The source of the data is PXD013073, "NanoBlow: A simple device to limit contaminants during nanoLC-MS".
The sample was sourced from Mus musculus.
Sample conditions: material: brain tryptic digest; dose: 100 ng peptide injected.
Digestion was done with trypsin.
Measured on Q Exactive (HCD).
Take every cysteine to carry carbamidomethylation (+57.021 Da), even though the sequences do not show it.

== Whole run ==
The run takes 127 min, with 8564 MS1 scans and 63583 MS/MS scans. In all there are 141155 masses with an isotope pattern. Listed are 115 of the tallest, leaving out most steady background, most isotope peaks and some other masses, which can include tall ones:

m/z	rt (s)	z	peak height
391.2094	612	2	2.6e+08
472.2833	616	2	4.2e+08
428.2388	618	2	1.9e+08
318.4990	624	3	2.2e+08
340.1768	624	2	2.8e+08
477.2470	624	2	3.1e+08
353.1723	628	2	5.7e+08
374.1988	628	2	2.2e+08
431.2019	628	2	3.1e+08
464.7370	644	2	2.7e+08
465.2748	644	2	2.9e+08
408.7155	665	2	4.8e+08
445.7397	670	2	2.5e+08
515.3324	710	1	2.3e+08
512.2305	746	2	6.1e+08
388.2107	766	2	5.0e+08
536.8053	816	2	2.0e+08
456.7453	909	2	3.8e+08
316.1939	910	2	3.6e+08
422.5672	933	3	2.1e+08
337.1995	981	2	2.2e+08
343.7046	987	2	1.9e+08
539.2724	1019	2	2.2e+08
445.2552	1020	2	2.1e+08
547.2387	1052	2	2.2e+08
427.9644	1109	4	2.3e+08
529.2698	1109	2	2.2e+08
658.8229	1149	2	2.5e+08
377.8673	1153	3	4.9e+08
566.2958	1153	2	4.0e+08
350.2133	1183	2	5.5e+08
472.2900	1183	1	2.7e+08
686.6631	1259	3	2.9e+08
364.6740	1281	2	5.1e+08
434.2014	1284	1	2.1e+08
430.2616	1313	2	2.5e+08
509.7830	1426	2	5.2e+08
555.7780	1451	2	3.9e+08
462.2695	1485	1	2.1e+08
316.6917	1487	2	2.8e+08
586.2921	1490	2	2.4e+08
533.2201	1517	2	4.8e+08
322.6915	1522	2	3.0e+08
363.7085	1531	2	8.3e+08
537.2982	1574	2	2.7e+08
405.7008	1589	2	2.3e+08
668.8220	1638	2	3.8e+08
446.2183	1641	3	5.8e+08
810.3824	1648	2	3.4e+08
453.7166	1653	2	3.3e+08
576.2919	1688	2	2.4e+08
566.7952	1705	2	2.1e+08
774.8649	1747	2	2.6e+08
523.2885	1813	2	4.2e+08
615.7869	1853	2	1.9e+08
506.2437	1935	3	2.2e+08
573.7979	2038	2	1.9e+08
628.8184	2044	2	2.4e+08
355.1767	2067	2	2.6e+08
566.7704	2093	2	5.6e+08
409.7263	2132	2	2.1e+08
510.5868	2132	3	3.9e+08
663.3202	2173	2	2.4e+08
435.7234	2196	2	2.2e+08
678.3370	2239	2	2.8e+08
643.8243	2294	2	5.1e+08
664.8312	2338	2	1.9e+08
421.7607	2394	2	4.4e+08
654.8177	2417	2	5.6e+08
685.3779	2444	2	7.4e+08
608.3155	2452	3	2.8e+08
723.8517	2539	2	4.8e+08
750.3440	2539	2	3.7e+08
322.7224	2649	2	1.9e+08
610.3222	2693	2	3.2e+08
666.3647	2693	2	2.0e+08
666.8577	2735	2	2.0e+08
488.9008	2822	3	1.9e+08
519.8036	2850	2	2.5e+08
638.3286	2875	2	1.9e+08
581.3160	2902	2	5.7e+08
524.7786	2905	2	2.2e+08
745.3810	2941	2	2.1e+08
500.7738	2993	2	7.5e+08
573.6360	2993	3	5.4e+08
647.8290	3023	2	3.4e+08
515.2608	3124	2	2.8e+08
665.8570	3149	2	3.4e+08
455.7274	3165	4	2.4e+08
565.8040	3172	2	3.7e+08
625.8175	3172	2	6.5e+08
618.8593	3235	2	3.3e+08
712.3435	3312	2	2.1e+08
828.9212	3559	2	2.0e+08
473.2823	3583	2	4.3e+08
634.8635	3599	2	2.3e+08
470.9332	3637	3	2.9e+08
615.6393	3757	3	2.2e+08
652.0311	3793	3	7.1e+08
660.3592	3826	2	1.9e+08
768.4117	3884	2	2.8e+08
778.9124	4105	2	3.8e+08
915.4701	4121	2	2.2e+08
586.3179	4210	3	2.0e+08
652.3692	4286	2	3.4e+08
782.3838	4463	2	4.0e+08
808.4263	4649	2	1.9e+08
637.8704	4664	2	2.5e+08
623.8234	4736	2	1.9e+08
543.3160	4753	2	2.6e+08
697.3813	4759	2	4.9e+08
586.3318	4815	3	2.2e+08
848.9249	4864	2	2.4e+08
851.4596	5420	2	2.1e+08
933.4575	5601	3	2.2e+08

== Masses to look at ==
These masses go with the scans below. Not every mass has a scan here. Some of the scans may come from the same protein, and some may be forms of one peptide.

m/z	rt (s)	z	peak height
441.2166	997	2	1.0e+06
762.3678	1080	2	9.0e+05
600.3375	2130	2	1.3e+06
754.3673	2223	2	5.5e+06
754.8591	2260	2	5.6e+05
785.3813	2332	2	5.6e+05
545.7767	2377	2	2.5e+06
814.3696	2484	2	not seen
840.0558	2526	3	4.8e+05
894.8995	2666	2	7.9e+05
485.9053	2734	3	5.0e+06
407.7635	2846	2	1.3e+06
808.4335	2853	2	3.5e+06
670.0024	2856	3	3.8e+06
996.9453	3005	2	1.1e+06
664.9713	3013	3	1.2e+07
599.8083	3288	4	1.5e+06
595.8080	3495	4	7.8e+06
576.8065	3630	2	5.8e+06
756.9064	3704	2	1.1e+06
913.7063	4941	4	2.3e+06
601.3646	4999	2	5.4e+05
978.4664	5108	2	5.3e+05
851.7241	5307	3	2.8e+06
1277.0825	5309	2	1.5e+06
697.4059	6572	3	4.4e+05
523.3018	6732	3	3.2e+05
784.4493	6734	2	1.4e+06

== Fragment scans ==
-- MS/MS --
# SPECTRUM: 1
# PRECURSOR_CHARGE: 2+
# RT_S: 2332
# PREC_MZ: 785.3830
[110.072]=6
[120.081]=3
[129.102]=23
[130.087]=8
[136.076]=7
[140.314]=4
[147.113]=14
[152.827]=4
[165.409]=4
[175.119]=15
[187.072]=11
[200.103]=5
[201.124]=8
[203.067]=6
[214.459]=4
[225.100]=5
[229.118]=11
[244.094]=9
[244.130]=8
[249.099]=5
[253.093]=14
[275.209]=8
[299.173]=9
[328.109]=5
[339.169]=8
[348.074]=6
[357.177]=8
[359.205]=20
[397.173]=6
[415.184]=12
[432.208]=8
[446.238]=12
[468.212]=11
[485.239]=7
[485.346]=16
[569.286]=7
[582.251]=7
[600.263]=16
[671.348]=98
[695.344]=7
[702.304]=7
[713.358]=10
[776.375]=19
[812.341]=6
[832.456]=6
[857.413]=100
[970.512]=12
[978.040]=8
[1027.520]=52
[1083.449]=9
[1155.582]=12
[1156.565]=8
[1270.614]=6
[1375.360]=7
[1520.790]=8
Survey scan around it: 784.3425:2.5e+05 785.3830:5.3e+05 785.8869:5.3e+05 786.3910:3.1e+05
Peptide: ADLN(deam)QGIGEPQSPSR
Reliability: good
Peak labels: y1 = 175.12 | b2 = 187.07 | internal DL-CO = 201.12 | internal DL = 229.12 | internal N(deam)Q = 244.09 | internal QGI = 299.17 | internal LN(deam)Q = 357.18 | y3 = 359.21 | b4-H2O = 397.17 | b4 = 415.18 | y4 = 446.24 | y11-H2O++ = 569.29 | b6-H2O = 582.25 | b6 = 600.26 | y6 = 671.35 | b7-H2O = 695.34 | b7 = 713.36 | parent-H2O++ = 776.38 | y8 = 857.41 | y10 = 1027.52 | y11 = 1155.58 | y12 = 1270.61

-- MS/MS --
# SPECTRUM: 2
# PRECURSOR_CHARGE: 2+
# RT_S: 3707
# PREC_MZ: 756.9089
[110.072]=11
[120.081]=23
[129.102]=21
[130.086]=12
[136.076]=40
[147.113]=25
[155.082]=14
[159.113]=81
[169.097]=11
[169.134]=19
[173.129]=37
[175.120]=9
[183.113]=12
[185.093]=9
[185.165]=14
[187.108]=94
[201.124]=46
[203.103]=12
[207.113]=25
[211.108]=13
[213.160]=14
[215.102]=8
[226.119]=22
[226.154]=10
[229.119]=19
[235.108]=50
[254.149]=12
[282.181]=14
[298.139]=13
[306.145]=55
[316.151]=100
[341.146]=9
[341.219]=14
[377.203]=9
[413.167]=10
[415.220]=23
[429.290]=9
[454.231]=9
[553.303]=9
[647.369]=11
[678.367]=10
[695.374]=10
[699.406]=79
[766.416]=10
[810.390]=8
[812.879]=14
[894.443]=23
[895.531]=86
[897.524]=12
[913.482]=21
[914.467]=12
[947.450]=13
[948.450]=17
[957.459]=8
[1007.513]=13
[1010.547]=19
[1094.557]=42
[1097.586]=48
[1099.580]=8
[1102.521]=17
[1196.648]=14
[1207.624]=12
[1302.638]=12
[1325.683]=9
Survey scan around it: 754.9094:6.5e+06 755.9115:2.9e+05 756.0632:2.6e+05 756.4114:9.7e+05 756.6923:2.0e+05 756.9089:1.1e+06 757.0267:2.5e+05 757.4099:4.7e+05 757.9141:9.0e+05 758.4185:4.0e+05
Peptide: YAALSLSETSLTEK
Reliability: good
Peak labels: y1-H2O = 129.10 | y1-NH3 = 130.09 | Imm-Y = 136.08 | y1 = 147.11 | a2 = 207.11 | b2 = 235.11 | b3 = 306.15 | y3 = 377.20 | y6 = 678.37 | y8 = 894.44 | y9 = 1007.51 | y10 = 1094.56
Probably mixed in: SVEVSDPVPAGDLVK [z=2] - b2 = 187.11 | b3 = 316.15 | b4 = 415.22 | y7 = 699.41 | y9 = 895.53 | y10 = 1010.55 | y11 = 1097.59 | y12 = 1196.65

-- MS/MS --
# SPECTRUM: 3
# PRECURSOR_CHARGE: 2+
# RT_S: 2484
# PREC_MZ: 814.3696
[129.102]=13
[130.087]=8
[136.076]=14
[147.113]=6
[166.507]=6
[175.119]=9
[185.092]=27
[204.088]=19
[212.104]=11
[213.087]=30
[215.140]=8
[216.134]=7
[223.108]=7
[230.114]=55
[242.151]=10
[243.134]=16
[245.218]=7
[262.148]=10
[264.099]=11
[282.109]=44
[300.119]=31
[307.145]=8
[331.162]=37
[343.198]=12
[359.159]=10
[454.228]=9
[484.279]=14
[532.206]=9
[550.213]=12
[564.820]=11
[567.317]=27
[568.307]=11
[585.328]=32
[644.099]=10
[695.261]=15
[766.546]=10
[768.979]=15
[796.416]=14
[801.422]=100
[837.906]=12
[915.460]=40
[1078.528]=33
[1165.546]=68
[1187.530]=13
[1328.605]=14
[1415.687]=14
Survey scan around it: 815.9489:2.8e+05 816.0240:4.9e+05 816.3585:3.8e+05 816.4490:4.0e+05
Peptide: DPSYSYNPSGQGLSR
Reliability: firm
Peak labels: Imm-Y = 136.08 | y1 = 175.12 | a2 = 185.09 | internal NP = 212.10 | b2 = 213.09 | y2 = 262.15 | b3-H2O = 282.11 | b3 = 300.12 | b5-H2O = 532.21 | b5 = 550.21 | b6-H2O = 695.26 | y8 = 801.42 | y9 = 915.46 | y10 = 1078.53 | y11 = 1165.55 | y12 = 1328.61

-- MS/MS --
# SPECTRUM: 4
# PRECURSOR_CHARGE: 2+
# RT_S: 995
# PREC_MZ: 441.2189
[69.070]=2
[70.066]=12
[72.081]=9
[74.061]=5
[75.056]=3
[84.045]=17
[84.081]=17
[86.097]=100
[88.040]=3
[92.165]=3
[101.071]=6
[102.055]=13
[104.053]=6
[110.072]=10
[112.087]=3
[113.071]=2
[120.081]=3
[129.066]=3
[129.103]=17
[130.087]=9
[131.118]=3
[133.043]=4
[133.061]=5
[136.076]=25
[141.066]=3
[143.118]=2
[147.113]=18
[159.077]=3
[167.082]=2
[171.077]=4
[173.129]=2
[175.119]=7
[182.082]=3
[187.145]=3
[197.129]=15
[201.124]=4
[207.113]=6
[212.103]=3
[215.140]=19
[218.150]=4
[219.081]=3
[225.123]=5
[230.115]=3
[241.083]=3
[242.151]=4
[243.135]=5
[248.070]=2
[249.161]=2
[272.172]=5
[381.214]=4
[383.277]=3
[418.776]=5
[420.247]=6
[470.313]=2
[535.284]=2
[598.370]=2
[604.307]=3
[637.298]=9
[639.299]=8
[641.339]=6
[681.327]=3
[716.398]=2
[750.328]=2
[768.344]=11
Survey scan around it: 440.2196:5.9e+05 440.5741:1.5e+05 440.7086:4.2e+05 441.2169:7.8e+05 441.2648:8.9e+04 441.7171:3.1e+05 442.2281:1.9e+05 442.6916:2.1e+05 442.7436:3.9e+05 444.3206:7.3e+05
Peptide: IEEEYAK
Reliability: firm
Peak labels: Imm-E-H2O = 84.05 | Imm-K-NH3 = 84.08 | Imm-L/I = 86.10 | Imm-E = 102.06 | y1-H2O = 129.10 | y1-NH3 = 130.09 | Imm-Y = 136.08 | y1 = 147.11 | y2-NH3 = 201.12 | a2 = 215.14 | y2 = 218.15 | b2-H2O = 225.12 | b2 = 243.14 | y3 = 381.21 | y5 = 639.30 | y6-H2O = 750.33 | y6 = 768.34

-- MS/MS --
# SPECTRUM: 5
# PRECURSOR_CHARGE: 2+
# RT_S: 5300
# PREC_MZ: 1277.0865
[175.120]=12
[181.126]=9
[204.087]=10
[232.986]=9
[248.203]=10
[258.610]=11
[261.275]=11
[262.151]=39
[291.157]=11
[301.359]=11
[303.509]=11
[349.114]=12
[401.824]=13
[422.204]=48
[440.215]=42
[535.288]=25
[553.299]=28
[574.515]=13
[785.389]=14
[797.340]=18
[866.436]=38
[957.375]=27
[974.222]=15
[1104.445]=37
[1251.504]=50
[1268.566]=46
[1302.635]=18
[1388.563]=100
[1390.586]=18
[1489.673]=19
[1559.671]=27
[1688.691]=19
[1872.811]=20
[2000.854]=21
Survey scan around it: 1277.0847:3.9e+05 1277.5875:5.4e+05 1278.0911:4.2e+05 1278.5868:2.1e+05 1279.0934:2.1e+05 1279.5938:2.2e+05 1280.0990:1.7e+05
Peptide: (pyro)-QLNTIQNAEAVHFFCNYEESR
Reliability: firm
Peak labels: y1 = 175.12 | y2 = 262.15 | b4-H2O = 422.20 | b4 = 440.22 | b5-H2O = 535.29 | b5 = 553.30 | y6 = 797.34 | b8 = 866.44 | y7 = 957.38 | y8 = 1104.45 | y9 = 1251.50 | parent-NH3++ = 1268.57 | b12 = 1302.64 | y10 = 1388.56 | y15 = 1872.81 | y16 = 2000.85

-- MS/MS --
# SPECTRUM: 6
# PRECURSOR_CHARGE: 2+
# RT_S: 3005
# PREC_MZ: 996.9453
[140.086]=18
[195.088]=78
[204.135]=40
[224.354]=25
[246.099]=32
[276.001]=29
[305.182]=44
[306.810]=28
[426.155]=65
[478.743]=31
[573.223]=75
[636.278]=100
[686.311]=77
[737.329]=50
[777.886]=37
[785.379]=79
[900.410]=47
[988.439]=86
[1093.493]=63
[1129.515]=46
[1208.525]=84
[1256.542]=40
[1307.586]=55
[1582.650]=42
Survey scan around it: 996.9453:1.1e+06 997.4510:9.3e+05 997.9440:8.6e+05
Peptide: HGCAFLVDEVQTGGGCTGK
Reliability: good
Peak labels: b2 = 195.09 | y2 = 204.14 | y3 = 305.18 | b4 = 426.16 | b5 = 573.22 | y7 = 636.28 | b6 = 686.31 | y8 = 737.33 | b7 = 785.38 | b8 = 900.41 | parent-NH3++ = 988.44 | y11 = 1093.49 | y12 = 1208.53 | y13 = 1307.59

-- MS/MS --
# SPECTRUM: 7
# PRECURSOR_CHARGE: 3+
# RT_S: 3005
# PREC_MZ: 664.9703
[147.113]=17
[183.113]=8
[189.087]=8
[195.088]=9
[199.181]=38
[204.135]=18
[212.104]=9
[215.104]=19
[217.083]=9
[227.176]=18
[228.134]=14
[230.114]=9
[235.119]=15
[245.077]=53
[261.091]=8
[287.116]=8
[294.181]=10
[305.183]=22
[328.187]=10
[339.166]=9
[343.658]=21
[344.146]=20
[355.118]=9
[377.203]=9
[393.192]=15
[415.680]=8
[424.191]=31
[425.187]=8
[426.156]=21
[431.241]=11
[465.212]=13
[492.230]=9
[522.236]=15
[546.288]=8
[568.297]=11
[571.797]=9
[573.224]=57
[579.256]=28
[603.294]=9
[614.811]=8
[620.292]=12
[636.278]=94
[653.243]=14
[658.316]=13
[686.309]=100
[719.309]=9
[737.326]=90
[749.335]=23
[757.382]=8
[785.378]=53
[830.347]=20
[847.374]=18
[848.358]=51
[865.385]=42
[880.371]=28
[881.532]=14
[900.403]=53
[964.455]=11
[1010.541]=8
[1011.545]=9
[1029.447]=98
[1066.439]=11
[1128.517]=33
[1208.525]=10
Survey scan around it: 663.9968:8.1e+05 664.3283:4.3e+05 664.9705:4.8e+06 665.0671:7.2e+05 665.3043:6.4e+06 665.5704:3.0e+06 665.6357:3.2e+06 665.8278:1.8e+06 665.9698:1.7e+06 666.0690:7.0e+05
The same neutral mass as scan 6, at another charge and at about the same time. Recurring here: that scan's b6, b7, b8, y2, y3, y7, y8 and y12.
Peptide: HGCAFLVDEVQTGGGCTGK
Reliability: firm
Peak labels: y1 = 147.11 | b2 = 195.09 | y2 = 204.14 | internal QT-H2O = 212.10 | internal VD = 215.10 | internal DE-CO = 217.08 | internal VQ = 228.13 | internal QT = 230.11 | internal DE = 245.08 | b5++ = 287.12 | y3 = 305.18 | internal LVD = 328.19 | b6++ = 343.66 | internal VDE = 344.15 | b3 = 355.12 | b7++ = 393.19 | y9-H2O++ = 424.19 | b4 = 426.16 | y4 = 465.21 | internal CAFL = 492.23 | y5 = 522.24 | b5 = 573.22 | y6 = 579.26 | y7 = 636.28 | a6 = 658.32 | b6 = 686.31 | y8-H2O = 719.31 | y8 = 737.33 | a7 = 757.38 | b7 = 785.38 | y9-H2O = 847.37 | y9-NH3 = 848.36 | y9 = 865.39 | b8 = 900.40 | y10 = 964.46 | b9 = 1029.45 | b10 = 1128.52 | y12 = 1208.53

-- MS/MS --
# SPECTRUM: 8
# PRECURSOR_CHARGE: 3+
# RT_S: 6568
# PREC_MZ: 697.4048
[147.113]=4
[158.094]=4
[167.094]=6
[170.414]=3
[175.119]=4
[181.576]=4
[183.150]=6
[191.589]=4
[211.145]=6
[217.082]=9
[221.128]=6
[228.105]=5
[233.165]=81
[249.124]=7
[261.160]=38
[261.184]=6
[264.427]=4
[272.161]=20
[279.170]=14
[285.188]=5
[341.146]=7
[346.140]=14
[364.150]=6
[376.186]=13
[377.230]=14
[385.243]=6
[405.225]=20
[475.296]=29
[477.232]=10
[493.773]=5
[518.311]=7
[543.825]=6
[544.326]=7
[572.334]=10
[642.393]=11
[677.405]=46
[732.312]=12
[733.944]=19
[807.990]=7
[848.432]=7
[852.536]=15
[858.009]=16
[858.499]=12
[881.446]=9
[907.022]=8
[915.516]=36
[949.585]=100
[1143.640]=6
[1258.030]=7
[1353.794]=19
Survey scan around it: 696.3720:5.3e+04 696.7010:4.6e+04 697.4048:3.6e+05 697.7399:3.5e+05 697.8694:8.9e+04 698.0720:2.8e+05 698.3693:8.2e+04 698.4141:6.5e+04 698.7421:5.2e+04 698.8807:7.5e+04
Peptide: FLDTFLPLGHPPLPGSLLR
Reliability: firm
Peak labels: y1-NH3 = 158.09 | y1 = 175.12 | internal LP-CO = 183.15 | internal LP = 211.15 | internal DT = 217.08 | internal TF-CO = 221.13 | a2 = 233.17 | internal TF = 249.12 | b2 = 261.16 | internal DTF-H2O = 346.14 | internal DTF = 364.15 | b3 = 376.19 | internal PLGH = 405.23 | y9++ = 475.30 | b4 = 477.23 | y10++ = 543.83 | y10++ M+1 = 544.33 | y11++ = 572.33 | y6 = 642.39 | y13++ = 677.41 | y14++ = 733.94 | y8 = 852.54 | y16++ = 858.01 | y17++ = 915.52 | y9 = 949.59 | y13 = 1353.79

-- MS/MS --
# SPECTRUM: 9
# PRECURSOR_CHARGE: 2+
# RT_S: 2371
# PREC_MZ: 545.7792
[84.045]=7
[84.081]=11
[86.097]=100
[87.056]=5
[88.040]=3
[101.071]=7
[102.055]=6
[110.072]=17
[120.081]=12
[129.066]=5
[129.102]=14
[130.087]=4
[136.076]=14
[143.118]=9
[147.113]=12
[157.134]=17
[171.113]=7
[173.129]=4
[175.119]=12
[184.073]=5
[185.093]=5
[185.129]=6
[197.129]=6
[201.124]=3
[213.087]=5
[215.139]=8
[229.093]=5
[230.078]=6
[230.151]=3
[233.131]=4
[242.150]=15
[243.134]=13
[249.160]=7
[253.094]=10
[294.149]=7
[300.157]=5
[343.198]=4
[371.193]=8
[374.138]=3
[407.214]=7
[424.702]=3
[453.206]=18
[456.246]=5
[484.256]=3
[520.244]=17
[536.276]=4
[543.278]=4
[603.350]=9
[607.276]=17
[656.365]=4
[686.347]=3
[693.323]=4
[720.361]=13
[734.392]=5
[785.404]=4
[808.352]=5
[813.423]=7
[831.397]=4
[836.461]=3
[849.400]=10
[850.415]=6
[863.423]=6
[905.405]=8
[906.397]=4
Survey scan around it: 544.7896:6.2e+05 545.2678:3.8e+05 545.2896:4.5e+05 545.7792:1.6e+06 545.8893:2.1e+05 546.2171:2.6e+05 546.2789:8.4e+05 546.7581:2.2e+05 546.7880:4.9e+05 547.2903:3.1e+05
Peptide: AGLELSPEM(ox)K
Reliability: firm
Peak labels: Imm-E-H2O = 84.05 | Imm-K-NH3 = 84.08 | Imm-L/I = 86.10 | a2 = 101.07 | Imm-E = 102.06 | b2 = 129.07 | y1-H2O = 129.10 | y1-NH3 = 130.09 | y1 = 147.11 | y2-CH4SO = 230.15 | b3 = 242.15 | y2 = 294.15 | internal GLE = 300.16 | a4 = 343.20 | b4 = 371.19 | internal PEM(ox) = 374.14 | y4-CH4SO = 456.25 | y4 = 520.24 | y5-CH4SO = 543.28 | y5 = 607.28 | y6-CH4SO = 656.37 | y6 = 720.36 | y7-CH4SO = 785.40 | y7-H2O = 831.40 | y7 = 849.40

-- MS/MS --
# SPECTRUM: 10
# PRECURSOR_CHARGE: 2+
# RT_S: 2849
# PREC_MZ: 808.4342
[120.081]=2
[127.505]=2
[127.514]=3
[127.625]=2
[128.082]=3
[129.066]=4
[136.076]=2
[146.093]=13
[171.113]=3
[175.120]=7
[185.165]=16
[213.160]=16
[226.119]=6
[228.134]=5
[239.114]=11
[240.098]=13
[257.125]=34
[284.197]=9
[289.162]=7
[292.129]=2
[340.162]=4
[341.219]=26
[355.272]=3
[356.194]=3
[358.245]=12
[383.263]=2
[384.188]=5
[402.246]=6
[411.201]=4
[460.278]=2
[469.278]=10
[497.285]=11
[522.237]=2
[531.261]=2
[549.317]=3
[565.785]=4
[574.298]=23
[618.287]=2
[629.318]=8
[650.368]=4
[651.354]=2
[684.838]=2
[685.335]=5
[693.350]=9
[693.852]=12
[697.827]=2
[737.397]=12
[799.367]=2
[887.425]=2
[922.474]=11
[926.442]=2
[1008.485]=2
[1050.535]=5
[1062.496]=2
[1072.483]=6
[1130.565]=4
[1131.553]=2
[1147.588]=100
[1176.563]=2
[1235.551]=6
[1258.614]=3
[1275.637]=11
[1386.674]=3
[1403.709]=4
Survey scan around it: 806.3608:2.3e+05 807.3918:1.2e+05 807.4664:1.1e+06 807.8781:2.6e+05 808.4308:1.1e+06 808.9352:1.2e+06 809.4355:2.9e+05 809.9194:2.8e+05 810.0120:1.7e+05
Peptide: LVQQPQNASTFINR
Reliability: firm
Peak labels: Imm-F = 120.08 | y1 = 175.12 | a2 = 185.17 | b2 = 213.16 | internal QP = 226.12 | internal VQ = 228.13 | internal QQ = 257.13 | y2 = 289.16 | internal PQN = 340.16 | b3 = 341.22 | internal VQQ = 356.19 | y3 = 402.25 | internal PQNA = 411.20 | b4 = 469.28 | y4 = 549.32 | y10-NH3++ = 565.79 | y10++ = 574.30 | y11-H2O++ = 629.32 | y5 = 650.37 | y12-H2O++ = 693.35 | y12-H2O++ M+1 = 693.85 | y6 = 737.40 | y8 = 922.47 | y9 = 1050.54 | y10-NH3 = 1130.57 | y10 = 1147.59 | y11-NH3 = 1258.61 | y11 = 1275.64 | y12-NH3 = 1386.67 | y12 = 1403.71

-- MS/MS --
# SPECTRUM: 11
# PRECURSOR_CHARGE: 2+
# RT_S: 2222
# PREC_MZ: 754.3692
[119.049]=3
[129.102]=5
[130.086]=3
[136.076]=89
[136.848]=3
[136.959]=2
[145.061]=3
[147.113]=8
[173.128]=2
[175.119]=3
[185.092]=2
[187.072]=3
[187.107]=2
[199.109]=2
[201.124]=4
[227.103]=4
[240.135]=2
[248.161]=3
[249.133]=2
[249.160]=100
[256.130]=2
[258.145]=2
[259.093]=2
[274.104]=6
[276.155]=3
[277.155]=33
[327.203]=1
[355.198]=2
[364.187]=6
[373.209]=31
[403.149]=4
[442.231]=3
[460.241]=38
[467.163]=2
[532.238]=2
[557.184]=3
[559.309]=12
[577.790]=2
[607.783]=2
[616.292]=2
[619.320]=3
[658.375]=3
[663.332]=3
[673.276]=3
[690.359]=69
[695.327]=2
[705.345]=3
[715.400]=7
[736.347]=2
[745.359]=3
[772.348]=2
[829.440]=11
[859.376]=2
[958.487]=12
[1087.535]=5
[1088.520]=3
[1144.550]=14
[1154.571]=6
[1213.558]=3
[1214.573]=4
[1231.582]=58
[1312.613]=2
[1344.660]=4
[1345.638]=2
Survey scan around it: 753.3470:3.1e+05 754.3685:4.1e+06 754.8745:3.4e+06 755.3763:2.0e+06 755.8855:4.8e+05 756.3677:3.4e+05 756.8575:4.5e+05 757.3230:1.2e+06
Peptide: YLSGEENGVVSPEK
Reliability: firm
Peak labels: y1-H2O = 129.10 | y1-NH3 = 130.09 | Imm-Y = 136.08 | internal SG = 145.06 | y1 = 147.11 | internal LS-CO = 173.13 | internal SP = 185.09 | internal GE = 187.07 | internal VS = 187.11 | internal PE-CO = 199.11 | internal LS = 201.12 | internal PE = 227.10 | a2 = 249.16 | y2-H2O = 258.15 | internal EE = 259.09 | internal SGE = 274.10 | y2 = 276.16 | b2 = 277.16 | y3-H2O = 355.20 | b3 = 364.19 | y3 = 373.21 | internal SGEE = 403.15 | y4-H2O = 442.23 | y4 = 460.24 | b5-H2O = 532.24 | y5 = 559.31 | y12-NH3++ = 607.78 | y12++ = 616.29 | y6 = 658.38 | y7 = 715.40 | parent-H2O++ = 745.36 | y8 = 829.44 | y9 = 958.49 | y10 = 1087.54 | y11 = 1144.55 | b12-H2O = 1214.57 | y12 = 1231.58 | y13 = 1344.66

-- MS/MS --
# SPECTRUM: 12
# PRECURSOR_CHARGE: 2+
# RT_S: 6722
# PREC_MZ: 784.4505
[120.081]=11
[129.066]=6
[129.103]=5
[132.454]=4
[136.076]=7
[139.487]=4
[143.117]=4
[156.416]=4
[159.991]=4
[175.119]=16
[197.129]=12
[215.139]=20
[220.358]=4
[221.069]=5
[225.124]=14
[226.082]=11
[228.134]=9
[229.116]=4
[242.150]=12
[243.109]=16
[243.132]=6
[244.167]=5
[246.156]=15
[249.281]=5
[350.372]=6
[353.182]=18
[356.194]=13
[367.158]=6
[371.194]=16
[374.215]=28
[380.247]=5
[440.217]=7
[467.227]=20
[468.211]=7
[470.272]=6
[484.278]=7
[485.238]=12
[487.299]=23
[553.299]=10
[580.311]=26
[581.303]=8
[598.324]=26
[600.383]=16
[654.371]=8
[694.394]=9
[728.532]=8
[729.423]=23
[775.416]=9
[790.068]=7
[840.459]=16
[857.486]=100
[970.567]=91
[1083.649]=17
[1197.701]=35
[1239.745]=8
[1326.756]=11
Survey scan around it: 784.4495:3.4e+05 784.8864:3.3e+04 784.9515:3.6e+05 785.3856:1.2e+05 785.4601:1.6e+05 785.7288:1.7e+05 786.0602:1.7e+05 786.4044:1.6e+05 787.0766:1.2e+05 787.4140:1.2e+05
Peptide: ELQNLIQELLQAR
Reliability: firm
Peak labels: y1 = 175.12 | a2 = 215.14 | b2-H2O = 225.12 | internal NL = 228.13 | internal LQ = 242.15 | internal QN = 243.11 | b2 = 243.13 | y2 = 246.16 | b3-H2O = 353.18 | internal LQN = 356.19 | b3 = 371.19 | y3 = 374.22 | b4-H2O = 467.23 | b4-NH3 = 468.21 | y4-NH3 = 470.27 | internal LIQE = 484.28 | b4 = 485.24 | y4 = 487.30 | b5-H2O = 580.31 | b5-NH3 = 581.30 | b5 = 598.32 | y5 = 600.38 | y11-H2O++ = 654.37 | y6 = 729.42 | y7-NH3 = 840.46 | y7 = 857.49 | y8 = 970.57 | y9 = 1083.65 | y10 = 1197.70

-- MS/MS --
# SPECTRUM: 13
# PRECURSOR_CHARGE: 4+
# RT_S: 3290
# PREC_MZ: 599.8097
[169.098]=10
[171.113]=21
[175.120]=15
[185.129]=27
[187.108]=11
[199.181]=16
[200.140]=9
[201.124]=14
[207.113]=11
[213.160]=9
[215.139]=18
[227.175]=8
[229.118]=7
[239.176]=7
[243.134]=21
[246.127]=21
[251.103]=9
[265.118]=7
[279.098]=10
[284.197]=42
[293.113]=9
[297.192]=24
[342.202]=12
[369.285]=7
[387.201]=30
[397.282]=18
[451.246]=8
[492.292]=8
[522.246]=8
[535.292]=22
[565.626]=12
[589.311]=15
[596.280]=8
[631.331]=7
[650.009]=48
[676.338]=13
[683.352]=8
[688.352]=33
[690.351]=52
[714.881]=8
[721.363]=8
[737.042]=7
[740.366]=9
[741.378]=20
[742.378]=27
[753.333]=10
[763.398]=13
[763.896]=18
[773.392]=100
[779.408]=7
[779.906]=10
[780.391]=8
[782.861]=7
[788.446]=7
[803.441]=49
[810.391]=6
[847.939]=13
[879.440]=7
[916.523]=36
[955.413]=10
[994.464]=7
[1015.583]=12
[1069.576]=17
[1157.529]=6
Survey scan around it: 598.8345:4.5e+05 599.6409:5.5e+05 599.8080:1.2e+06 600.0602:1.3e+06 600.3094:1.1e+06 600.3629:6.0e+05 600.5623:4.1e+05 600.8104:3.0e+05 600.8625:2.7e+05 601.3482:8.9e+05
Peptide: GLYDGPVHEVM(ox)LPAKPGSGTQAR
Reliability: firm
Peak labels: b2 = 171.11 | y1 = 175.12 | internal PAK = 297.19 | y8++ = 387.20 | y9++ = 451.25 | y11++ = 535.29 | y16+++ = 565.63 | y19+++ = 650.01 | y7 = 676.34 | y20+++ = 688.35 | y14++ = 714.88 | b22+++ = 741.38 | y8 = 773.39 | y15++ = 779.41 | y15++ M+1 = 779.91 | y16++ = 847.94 | y11 = 1069.58

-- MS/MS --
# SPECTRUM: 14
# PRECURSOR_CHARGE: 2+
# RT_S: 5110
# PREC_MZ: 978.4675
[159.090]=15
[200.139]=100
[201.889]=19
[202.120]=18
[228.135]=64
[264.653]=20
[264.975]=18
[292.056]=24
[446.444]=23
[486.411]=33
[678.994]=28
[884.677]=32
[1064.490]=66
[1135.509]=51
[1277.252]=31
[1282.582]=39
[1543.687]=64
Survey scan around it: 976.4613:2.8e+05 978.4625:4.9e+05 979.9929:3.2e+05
Peptide: NLGQGGFFASLCWQDQK
Reliability: good
Peak labels: Imm-W = 159.09 | a2 = 200.14 | b2 = 228.14 | y8 = 1064.49 | y9 = 1135.51 | y10 = 1282.58 | y13 = 1543.69

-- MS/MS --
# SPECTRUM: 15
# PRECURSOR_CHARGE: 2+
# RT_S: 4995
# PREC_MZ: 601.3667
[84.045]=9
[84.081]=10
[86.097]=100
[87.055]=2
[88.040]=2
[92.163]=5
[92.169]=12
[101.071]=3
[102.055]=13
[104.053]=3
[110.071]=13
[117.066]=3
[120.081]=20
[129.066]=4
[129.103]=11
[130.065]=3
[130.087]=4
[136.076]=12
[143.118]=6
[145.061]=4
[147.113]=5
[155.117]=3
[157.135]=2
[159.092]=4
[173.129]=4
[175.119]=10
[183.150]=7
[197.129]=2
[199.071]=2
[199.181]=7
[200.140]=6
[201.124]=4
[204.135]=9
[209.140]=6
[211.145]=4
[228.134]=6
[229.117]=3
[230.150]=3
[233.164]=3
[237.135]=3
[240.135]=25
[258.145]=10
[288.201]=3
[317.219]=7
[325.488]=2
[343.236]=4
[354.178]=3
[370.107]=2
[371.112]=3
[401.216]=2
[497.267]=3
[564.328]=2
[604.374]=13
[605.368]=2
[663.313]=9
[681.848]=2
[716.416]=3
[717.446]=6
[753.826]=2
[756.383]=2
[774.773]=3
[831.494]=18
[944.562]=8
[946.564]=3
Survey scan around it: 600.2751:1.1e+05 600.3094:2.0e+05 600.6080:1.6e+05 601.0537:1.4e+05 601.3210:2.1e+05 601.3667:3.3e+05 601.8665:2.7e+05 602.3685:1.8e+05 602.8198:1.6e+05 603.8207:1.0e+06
Peptide: GSIINISSIIGK
Reliability: firm
Peak labels: Imm-K-NH3 = 84.08 | Imm-L/I = 86.10 | Imm-N = 87.06 | a2 = 117.07 | y1-H2O = 129.10 | y1-NH3 = 130.09 | b2 = 145.06 | y1 = 147.11 | internal SI-CO = 173.13 | internal IN-CO = 200.14 | internal SI = 201.12 | y2 = 204.14 | internal IN = 228.13 | a3 = 230.15 | b3-H2O = 240.14 | b3 = 258.15 | y3 = 317.22 | y7 = 717.45 | y8 = 831.49

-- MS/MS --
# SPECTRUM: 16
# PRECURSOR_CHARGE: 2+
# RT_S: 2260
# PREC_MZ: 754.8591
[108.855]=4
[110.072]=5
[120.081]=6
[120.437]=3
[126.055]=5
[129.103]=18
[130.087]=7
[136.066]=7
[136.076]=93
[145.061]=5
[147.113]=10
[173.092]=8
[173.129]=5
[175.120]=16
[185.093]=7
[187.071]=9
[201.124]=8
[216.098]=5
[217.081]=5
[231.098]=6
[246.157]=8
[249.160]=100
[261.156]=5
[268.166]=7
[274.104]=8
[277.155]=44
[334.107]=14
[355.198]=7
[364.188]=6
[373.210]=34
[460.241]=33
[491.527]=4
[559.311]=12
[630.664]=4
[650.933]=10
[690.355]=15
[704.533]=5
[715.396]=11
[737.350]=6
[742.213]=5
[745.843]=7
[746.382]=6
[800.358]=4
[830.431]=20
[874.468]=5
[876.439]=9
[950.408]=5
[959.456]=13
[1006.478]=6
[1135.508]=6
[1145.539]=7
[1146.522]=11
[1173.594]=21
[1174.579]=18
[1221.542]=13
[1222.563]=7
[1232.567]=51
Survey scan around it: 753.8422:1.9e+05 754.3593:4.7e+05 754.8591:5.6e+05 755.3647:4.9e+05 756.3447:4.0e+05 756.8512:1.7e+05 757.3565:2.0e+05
Relative to scan 11, the neutral mass is about 0.98 Da heavier. The peaks in common include scan 11's b2, b3, y1, y3, y4, y5 and y7. Moved by the same mass: scan 11's y8 to 830.43, y11 to 1145.54, y12 to 1232.57.
Peptide: YLSGEEN(deam)GVVSPEK
Reliability: firm
Peak labels: y1-H2O = 129.10 | y1-NH3 = 130.09 | Imm-Y = 136.08 | internal SG = 145.06 | y1 = 147.11 | internal LS-CO = 173.13 | internal SP = 185.09 | internal GE = 187.07 | internal LS = 201.12 | a2 = 249.16 | internal SGE = 274.10 | b2 = 277.16 | y3-H2O = 355.20 | b3 = 364.19 | y3 = 373.21 | y4 = 460.24 | y5 = 559.31 | y7 = 715.40 | y8 = 830.43 | b9 = 950.41 | y11 = 1145.54 | y12 = 1232.57

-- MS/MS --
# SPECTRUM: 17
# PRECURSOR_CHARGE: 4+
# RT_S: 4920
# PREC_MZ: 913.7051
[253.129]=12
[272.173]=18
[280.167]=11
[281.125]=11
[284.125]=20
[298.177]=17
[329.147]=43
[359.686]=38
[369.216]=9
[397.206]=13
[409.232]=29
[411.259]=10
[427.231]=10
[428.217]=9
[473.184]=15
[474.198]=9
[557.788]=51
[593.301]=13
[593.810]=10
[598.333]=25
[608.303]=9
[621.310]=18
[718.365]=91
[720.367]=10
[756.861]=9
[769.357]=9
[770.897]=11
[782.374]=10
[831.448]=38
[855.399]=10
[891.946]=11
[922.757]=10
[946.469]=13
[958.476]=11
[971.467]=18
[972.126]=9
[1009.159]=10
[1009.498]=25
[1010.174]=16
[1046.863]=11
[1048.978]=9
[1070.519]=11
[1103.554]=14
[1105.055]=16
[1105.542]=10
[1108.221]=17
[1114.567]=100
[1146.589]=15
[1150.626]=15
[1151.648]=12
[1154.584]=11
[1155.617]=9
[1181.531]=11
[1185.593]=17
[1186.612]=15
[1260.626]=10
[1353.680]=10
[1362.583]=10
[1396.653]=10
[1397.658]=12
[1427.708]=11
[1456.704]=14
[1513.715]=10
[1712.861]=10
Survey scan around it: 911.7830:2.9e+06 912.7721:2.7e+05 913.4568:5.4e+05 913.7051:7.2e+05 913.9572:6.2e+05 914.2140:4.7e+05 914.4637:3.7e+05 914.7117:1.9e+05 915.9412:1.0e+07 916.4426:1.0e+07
Peptide: DVNPSILFSSQQEHQDTLALGGQAPADLPPDHPR at M+1
Reliability: good
Peak labels: y2 = 272.17 | internal PSI-H2O = 280.17 | internal PAD = 284.13 | internal PSI = 298.18 | b3 = 329.15 | y6++ = 359.69 | internal PADL = 397.21 | y3 = 409.23 | internal PSIL = 411.26 | y10++ = 557.79 | y11++ = 593.30 | b6-H2O = 608.30 | y5 = 621.31 | y6 = 718.37 | y15++ = 770.90 | y7 = 831.45 | y8 = 946.47 | y27+++ = 971.47 | y28+++ = 1009.16 | y28+++ M+1 = 1009.50 | y29+++ = 1046.86 | y21++ = 1103.55 | y31+++ = 1108.22 | y10 = 1114.57 | y11 = 1185.59 | y14 = 1427.71 | y27++ = 1456.70

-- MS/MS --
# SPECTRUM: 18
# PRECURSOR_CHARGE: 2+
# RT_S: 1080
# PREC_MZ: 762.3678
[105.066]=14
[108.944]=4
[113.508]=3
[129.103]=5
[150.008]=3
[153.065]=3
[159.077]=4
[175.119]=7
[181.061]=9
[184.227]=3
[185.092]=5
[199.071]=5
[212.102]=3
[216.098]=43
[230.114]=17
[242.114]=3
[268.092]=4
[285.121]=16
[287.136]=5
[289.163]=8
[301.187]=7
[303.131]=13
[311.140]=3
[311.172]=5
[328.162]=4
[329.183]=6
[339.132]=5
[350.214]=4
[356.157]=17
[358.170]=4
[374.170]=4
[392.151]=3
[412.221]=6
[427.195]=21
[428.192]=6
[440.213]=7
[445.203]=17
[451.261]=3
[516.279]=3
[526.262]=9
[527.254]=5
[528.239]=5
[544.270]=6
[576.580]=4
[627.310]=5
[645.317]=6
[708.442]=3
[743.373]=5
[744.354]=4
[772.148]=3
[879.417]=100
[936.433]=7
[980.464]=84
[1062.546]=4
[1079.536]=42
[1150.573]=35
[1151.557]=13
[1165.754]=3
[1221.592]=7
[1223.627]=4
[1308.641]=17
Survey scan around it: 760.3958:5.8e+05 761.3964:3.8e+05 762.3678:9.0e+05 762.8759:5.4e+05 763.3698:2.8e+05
Peptide: SQSAAVTPSSSTSSAR
Reliability: good
Peak labels: internal SA = 159.08 | y1 = 175.12 | internal PS = 185.09 | b2-NH3 = 199.07 | internal SAA-H2O = 212.10 | b2 = 216.10 | internal SAA = 230.11 | b3-H2O = 285.12 | internal QSA = 287.14 | b3 = 303.13 | internal SAAV = 329.18 | b4-H2O = 356.16 | internal QSAA = 358.17 | b4 = 374.17 | b5-H2O = 427.20 | y9++ = 440.21 | b5 = 445.20 | a6 = 516.28 | b6-H2O = 526.26 | b6 = 544.27 | b7-H2O = 627.31 | b7 = 645.32 | y9 = 879.42 | y10 = 980.46 | y11 = 1079.54 | y12 = 1150.57 | y14 = 1308.64

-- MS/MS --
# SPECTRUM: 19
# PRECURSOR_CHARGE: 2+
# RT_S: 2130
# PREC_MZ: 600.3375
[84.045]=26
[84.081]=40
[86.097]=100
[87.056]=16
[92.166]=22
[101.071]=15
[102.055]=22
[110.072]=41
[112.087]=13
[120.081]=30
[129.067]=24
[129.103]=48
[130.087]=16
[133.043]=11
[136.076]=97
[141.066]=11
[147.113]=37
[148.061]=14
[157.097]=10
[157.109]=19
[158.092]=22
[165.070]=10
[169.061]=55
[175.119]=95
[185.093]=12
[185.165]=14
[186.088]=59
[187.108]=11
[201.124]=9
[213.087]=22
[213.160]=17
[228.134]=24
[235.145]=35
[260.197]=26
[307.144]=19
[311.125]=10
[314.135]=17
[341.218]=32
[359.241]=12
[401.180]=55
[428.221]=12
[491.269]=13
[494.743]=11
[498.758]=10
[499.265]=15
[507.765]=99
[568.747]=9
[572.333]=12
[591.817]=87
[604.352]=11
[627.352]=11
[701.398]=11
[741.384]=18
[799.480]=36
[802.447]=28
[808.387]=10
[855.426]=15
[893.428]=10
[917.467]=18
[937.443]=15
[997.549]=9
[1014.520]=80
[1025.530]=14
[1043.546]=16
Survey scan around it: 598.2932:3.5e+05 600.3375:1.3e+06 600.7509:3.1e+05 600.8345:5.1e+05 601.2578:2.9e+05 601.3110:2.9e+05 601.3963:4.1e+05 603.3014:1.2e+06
Peptide: REDLLNNVAR
Reliability: good
Peak labels: Imm-E-H2O = 84.05 | Imm-L/I = 86.10 | Imm-N = 87.06 | Imm-E = 102.06 | Imm-R-NH3 = 112.09 | y1-H2O = 157.11 | y1-NH3 = 158.09 | y1 = 175.12 | internal LLN = 341.22 | b3 = 401.18 | b7++ = 428.22 | parent-NH3++ = 591.82 | b5 = 627.35 | b6 = 741.38 | y7 = 799.48 | b7 = 855.43 | a9 = 997.55 | b9 = 1025.53 | y9 = 1043.55

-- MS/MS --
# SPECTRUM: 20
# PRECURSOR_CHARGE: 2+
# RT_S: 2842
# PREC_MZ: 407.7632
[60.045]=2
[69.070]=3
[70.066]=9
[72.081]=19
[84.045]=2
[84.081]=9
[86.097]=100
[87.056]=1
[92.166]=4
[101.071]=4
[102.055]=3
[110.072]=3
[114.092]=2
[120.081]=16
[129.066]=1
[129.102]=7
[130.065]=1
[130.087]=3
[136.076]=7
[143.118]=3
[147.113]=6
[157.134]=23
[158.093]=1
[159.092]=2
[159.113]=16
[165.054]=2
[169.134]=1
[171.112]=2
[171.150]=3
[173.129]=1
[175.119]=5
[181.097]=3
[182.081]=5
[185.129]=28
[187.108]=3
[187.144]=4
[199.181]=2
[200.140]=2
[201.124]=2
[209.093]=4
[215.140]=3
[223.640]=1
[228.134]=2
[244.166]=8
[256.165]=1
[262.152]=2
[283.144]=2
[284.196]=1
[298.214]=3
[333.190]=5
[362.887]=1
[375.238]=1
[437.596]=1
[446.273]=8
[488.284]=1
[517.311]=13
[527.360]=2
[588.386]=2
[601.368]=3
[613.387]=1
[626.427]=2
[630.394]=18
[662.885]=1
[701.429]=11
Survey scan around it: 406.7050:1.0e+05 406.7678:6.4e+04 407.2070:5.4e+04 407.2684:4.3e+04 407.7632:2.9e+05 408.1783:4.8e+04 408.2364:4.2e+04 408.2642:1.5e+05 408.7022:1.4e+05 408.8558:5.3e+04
Peptide: IALALASR
Reliability: firm
Peak labels: Imm-S = 60.05 | Imm-L/I = 86.10 | a2 = 157.13 | y1-NH3 = 158.09 | y1 = 175.12 | b2 = 185.13 | y4++ = 223.64 | internal ALA = 256.17 | y2 = 262.15 | b3 = 298.21 | y3 = 333.19 | y4 = 446.27 | y5 = 517.31 | y6 = 630.39 | y7 = 701.43

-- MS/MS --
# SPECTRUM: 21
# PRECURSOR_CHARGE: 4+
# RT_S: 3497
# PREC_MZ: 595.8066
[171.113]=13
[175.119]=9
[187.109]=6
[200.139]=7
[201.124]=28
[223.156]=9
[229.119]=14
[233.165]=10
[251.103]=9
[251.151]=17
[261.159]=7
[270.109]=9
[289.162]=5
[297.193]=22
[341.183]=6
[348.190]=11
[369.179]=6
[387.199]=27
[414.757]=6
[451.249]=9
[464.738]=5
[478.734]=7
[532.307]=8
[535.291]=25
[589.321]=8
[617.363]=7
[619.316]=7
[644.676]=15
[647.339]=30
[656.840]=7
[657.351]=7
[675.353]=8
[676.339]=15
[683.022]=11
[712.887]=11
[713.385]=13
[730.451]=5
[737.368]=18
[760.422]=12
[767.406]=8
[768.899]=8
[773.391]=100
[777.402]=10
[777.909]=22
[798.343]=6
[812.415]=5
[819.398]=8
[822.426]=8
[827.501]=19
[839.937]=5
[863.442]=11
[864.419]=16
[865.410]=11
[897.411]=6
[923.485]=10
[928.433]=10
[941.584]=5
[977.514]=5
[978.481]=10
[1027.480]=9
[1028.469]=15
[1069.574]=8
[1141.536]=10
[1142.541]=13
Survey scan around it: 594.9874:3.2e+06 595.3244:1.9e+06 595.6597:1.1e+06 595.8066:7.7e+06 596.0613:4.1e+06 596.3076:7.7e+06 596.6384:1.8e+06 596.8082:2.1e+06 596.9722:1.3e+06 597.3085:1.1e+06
Against scan 13, this peptide measures about 16.01 Da lighter. Recurring here: scan 13's b2, y1, y7, y8, y8++, y9++, y11 and y11++. Moved by the same mass, divided by the ion's charge: scan 13's y16++ to 839.94, y19+++ to 644.68, y20+++ to 683.02.
Peptide: GLYDGPVHEVMLPAKPGSGTQAR
Reliability: firm
Peak labels: b2 = 171.11 | y1 = 175.12 | internal DGP = 270.11 | internal PAK = 297.19 | internal DGPV = 369.18 | y8++ = 387.20 | y9++ = 451.25 | y11++ = 535.29 | y6 = 619.32 | y19+++ = 644.68 | y13++ = 657.35 | y7 = 676.34 | y20+++ = 683.02 | y21+++ = 737.37 | y8 = 773.39 | y16++ = 839.94 | y11 = 1069.57
Probably mixed in: HLEINPDHPIVETLR [z=3] - b2 = 251.15 | y5 = 617.36 | y6 = 730.45 | b7 = 819.40 | y7 = 827.50

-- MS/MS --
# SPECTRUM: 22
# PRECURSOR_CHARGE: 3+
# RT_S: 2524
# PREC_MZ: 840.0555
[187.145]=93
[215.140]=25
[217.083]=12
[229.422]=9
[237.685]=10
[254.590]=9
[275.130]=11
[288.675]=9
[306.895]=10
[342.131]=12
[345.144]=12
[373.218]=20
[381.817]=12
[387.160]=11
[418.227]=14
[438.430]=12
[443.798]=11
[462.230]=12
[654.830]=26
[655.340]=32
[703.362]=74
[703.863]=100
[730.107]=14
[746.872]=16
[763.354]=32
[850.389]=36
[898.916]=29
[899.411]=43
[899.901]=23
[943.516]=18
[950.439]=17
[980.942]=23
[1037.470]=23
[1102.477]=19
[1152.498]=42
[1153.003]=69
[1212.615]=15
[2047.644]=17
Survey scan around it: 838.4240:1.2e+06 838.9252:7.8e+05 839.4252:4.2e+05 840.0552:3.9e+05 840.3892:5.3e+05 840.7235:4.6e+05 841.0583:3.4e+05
Peptide: TLTENYAARPDGDYTSSVN(deam)GGNSK
Reliability: good
Peak labels: a2 = 187.15 | b2 = 215.14 | y5 = 462.23 | y8 = 763.35 | y9 = 850.39 | y18++ = 898.92 | y18++ M+1 = 899.41 | y20++ = 1037.47 | y22++ = 1152.50 | y22++ M+1 = 1153.00

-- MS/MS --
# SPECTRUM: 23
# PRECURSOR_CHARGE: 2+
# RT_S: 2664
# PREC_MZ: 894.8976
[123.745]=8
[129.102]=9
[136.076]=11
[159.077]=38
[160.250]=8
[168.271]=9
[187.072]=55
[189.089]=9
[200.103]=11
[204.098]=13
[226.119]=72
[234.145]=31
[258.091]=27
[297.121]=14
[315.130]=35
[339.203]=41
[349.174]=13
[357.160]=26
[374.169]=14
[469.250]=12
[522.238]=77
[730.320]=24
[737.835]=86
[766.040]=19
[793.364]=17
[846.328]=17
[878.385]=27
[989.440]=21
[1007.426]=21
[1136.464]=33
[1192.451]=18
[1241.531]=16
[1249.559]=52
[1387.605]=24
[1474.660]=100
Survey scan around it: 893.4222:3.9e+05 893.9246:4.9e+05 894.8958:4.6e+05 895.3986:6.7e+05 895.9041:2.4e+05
Peptide: DAQPQLEEADDDLDSK
Reliability: firm
Peak labels: y1-H2O = 129.10 | a2 = 159.08 | b2 = 187.07 | internal AQ = 200.10 | internal QP = 226.12 | y2 = 234.15 | b3-H2O = 297.12 | b3 = 315.13 | internal PQL = 339.20 | y3 = 349.17 | b5-H2O = 522.24 | y13++ = 737.84 | y8 = 878.39 | y9 = 1007.43 | y10 = 1136.46 | y11 = 1249.56 | y13 = 1474.66

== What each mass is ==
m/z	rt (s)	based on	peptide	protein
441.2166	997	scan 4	IEEEYAK	Gas7
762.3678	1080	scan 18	SQSAAVTPSSSTSSAR	Adrm1
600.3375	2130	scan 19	REDLLNNVAR	Abat
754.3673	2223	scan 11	YLSGEENGVVSPEK	Plcb1
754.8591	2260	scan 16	YLSGEEN(deam)GVVSPEK	Plcb1
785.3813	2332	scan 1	ADLN(deam)QGIGEPQSPSR	Efhd2
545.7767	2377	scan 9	AGLELSPEM(ox)K	Calb1
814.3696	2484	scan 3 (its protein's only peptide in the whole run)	DPSYSYNPSGQGLSR	Bag4 (rests on one peptide)
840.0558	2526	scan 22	TLTENYAARPDGDYTSSVN(deam)GGNSK	Zc2hc1a
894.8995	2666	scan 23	DAQPQLEEADDDLDSK	Arhgdib
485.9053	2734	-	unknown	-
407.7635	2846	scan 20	IALALASR	Ggt7
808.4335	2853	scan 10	LVQQPQNASTFINR	Abat
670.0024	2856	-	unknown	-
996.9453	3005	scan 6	HGCAFLVDEVQTGGGCTGK	Abat
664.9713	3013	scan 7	HGCAFLVDEVQTGGGCTGK	Abat
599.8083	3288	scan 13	GLYDGPVHEVM(ox)LPAKPGSGTQAR	Dpysl4
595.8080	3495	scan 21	GLYDGPVHEVMLPAKPGSGTQAR	Dpysl4
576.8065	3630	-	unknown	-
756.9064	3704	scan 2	YAALSLSETSLTEK	Ajm1
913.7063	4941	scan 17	DVNPSILFSSQQEHQDTLALGGQAPADLPPDHPR at M+1	Dnajc6
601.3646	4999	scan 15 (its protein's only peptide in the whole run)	GSIINISSIIGK	Hsd17b8 (rests on one peptide)
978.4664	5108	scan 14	NLGQGGFFASLCWQDQK	Dnajc6
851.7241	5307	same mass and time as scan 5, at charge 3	(pyro)-QLNTIQNAEAVHFFCNYEESR	Abat
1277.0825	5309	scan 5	(pyro)-QLNTIQNAEAVHFFCNYEESR	Abat
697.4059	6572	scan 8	FLDTFLPLGHPPLPGSLLR	Ggt7
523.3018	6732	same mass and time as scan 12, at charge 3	ELQNLIQELLQAR	Calb1
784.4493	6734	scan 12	ELQNLIQELLQAR	Calb1

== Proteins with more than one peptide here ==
- Scans 5, 6, 7, 10 and 19: 4 peptides of 4-aminobutyrate aminotransferase, mitochondrial (Abat, P61922). These scans cover residues 61-81, 115-128, 319-337 and 401-410 of its 500 residues.
- Scans 8 and 20: 2 peptides of Glutathione hydrolase 7 (Ggt7, Q99JP7). These scans cover residues 288-306 and 414-421 of its 662 residues.
- Scans 9 and 12: 2 peptides of Calbindin (Calb1, P12658). These scans cover residues 35-47 and 50-59 of its 261 residues.
- Scans 14 and 17: 2 peptides of Auxilin (Dnajc6, Q80TZ3). These scans cover residues 410-460 of its 938 residues.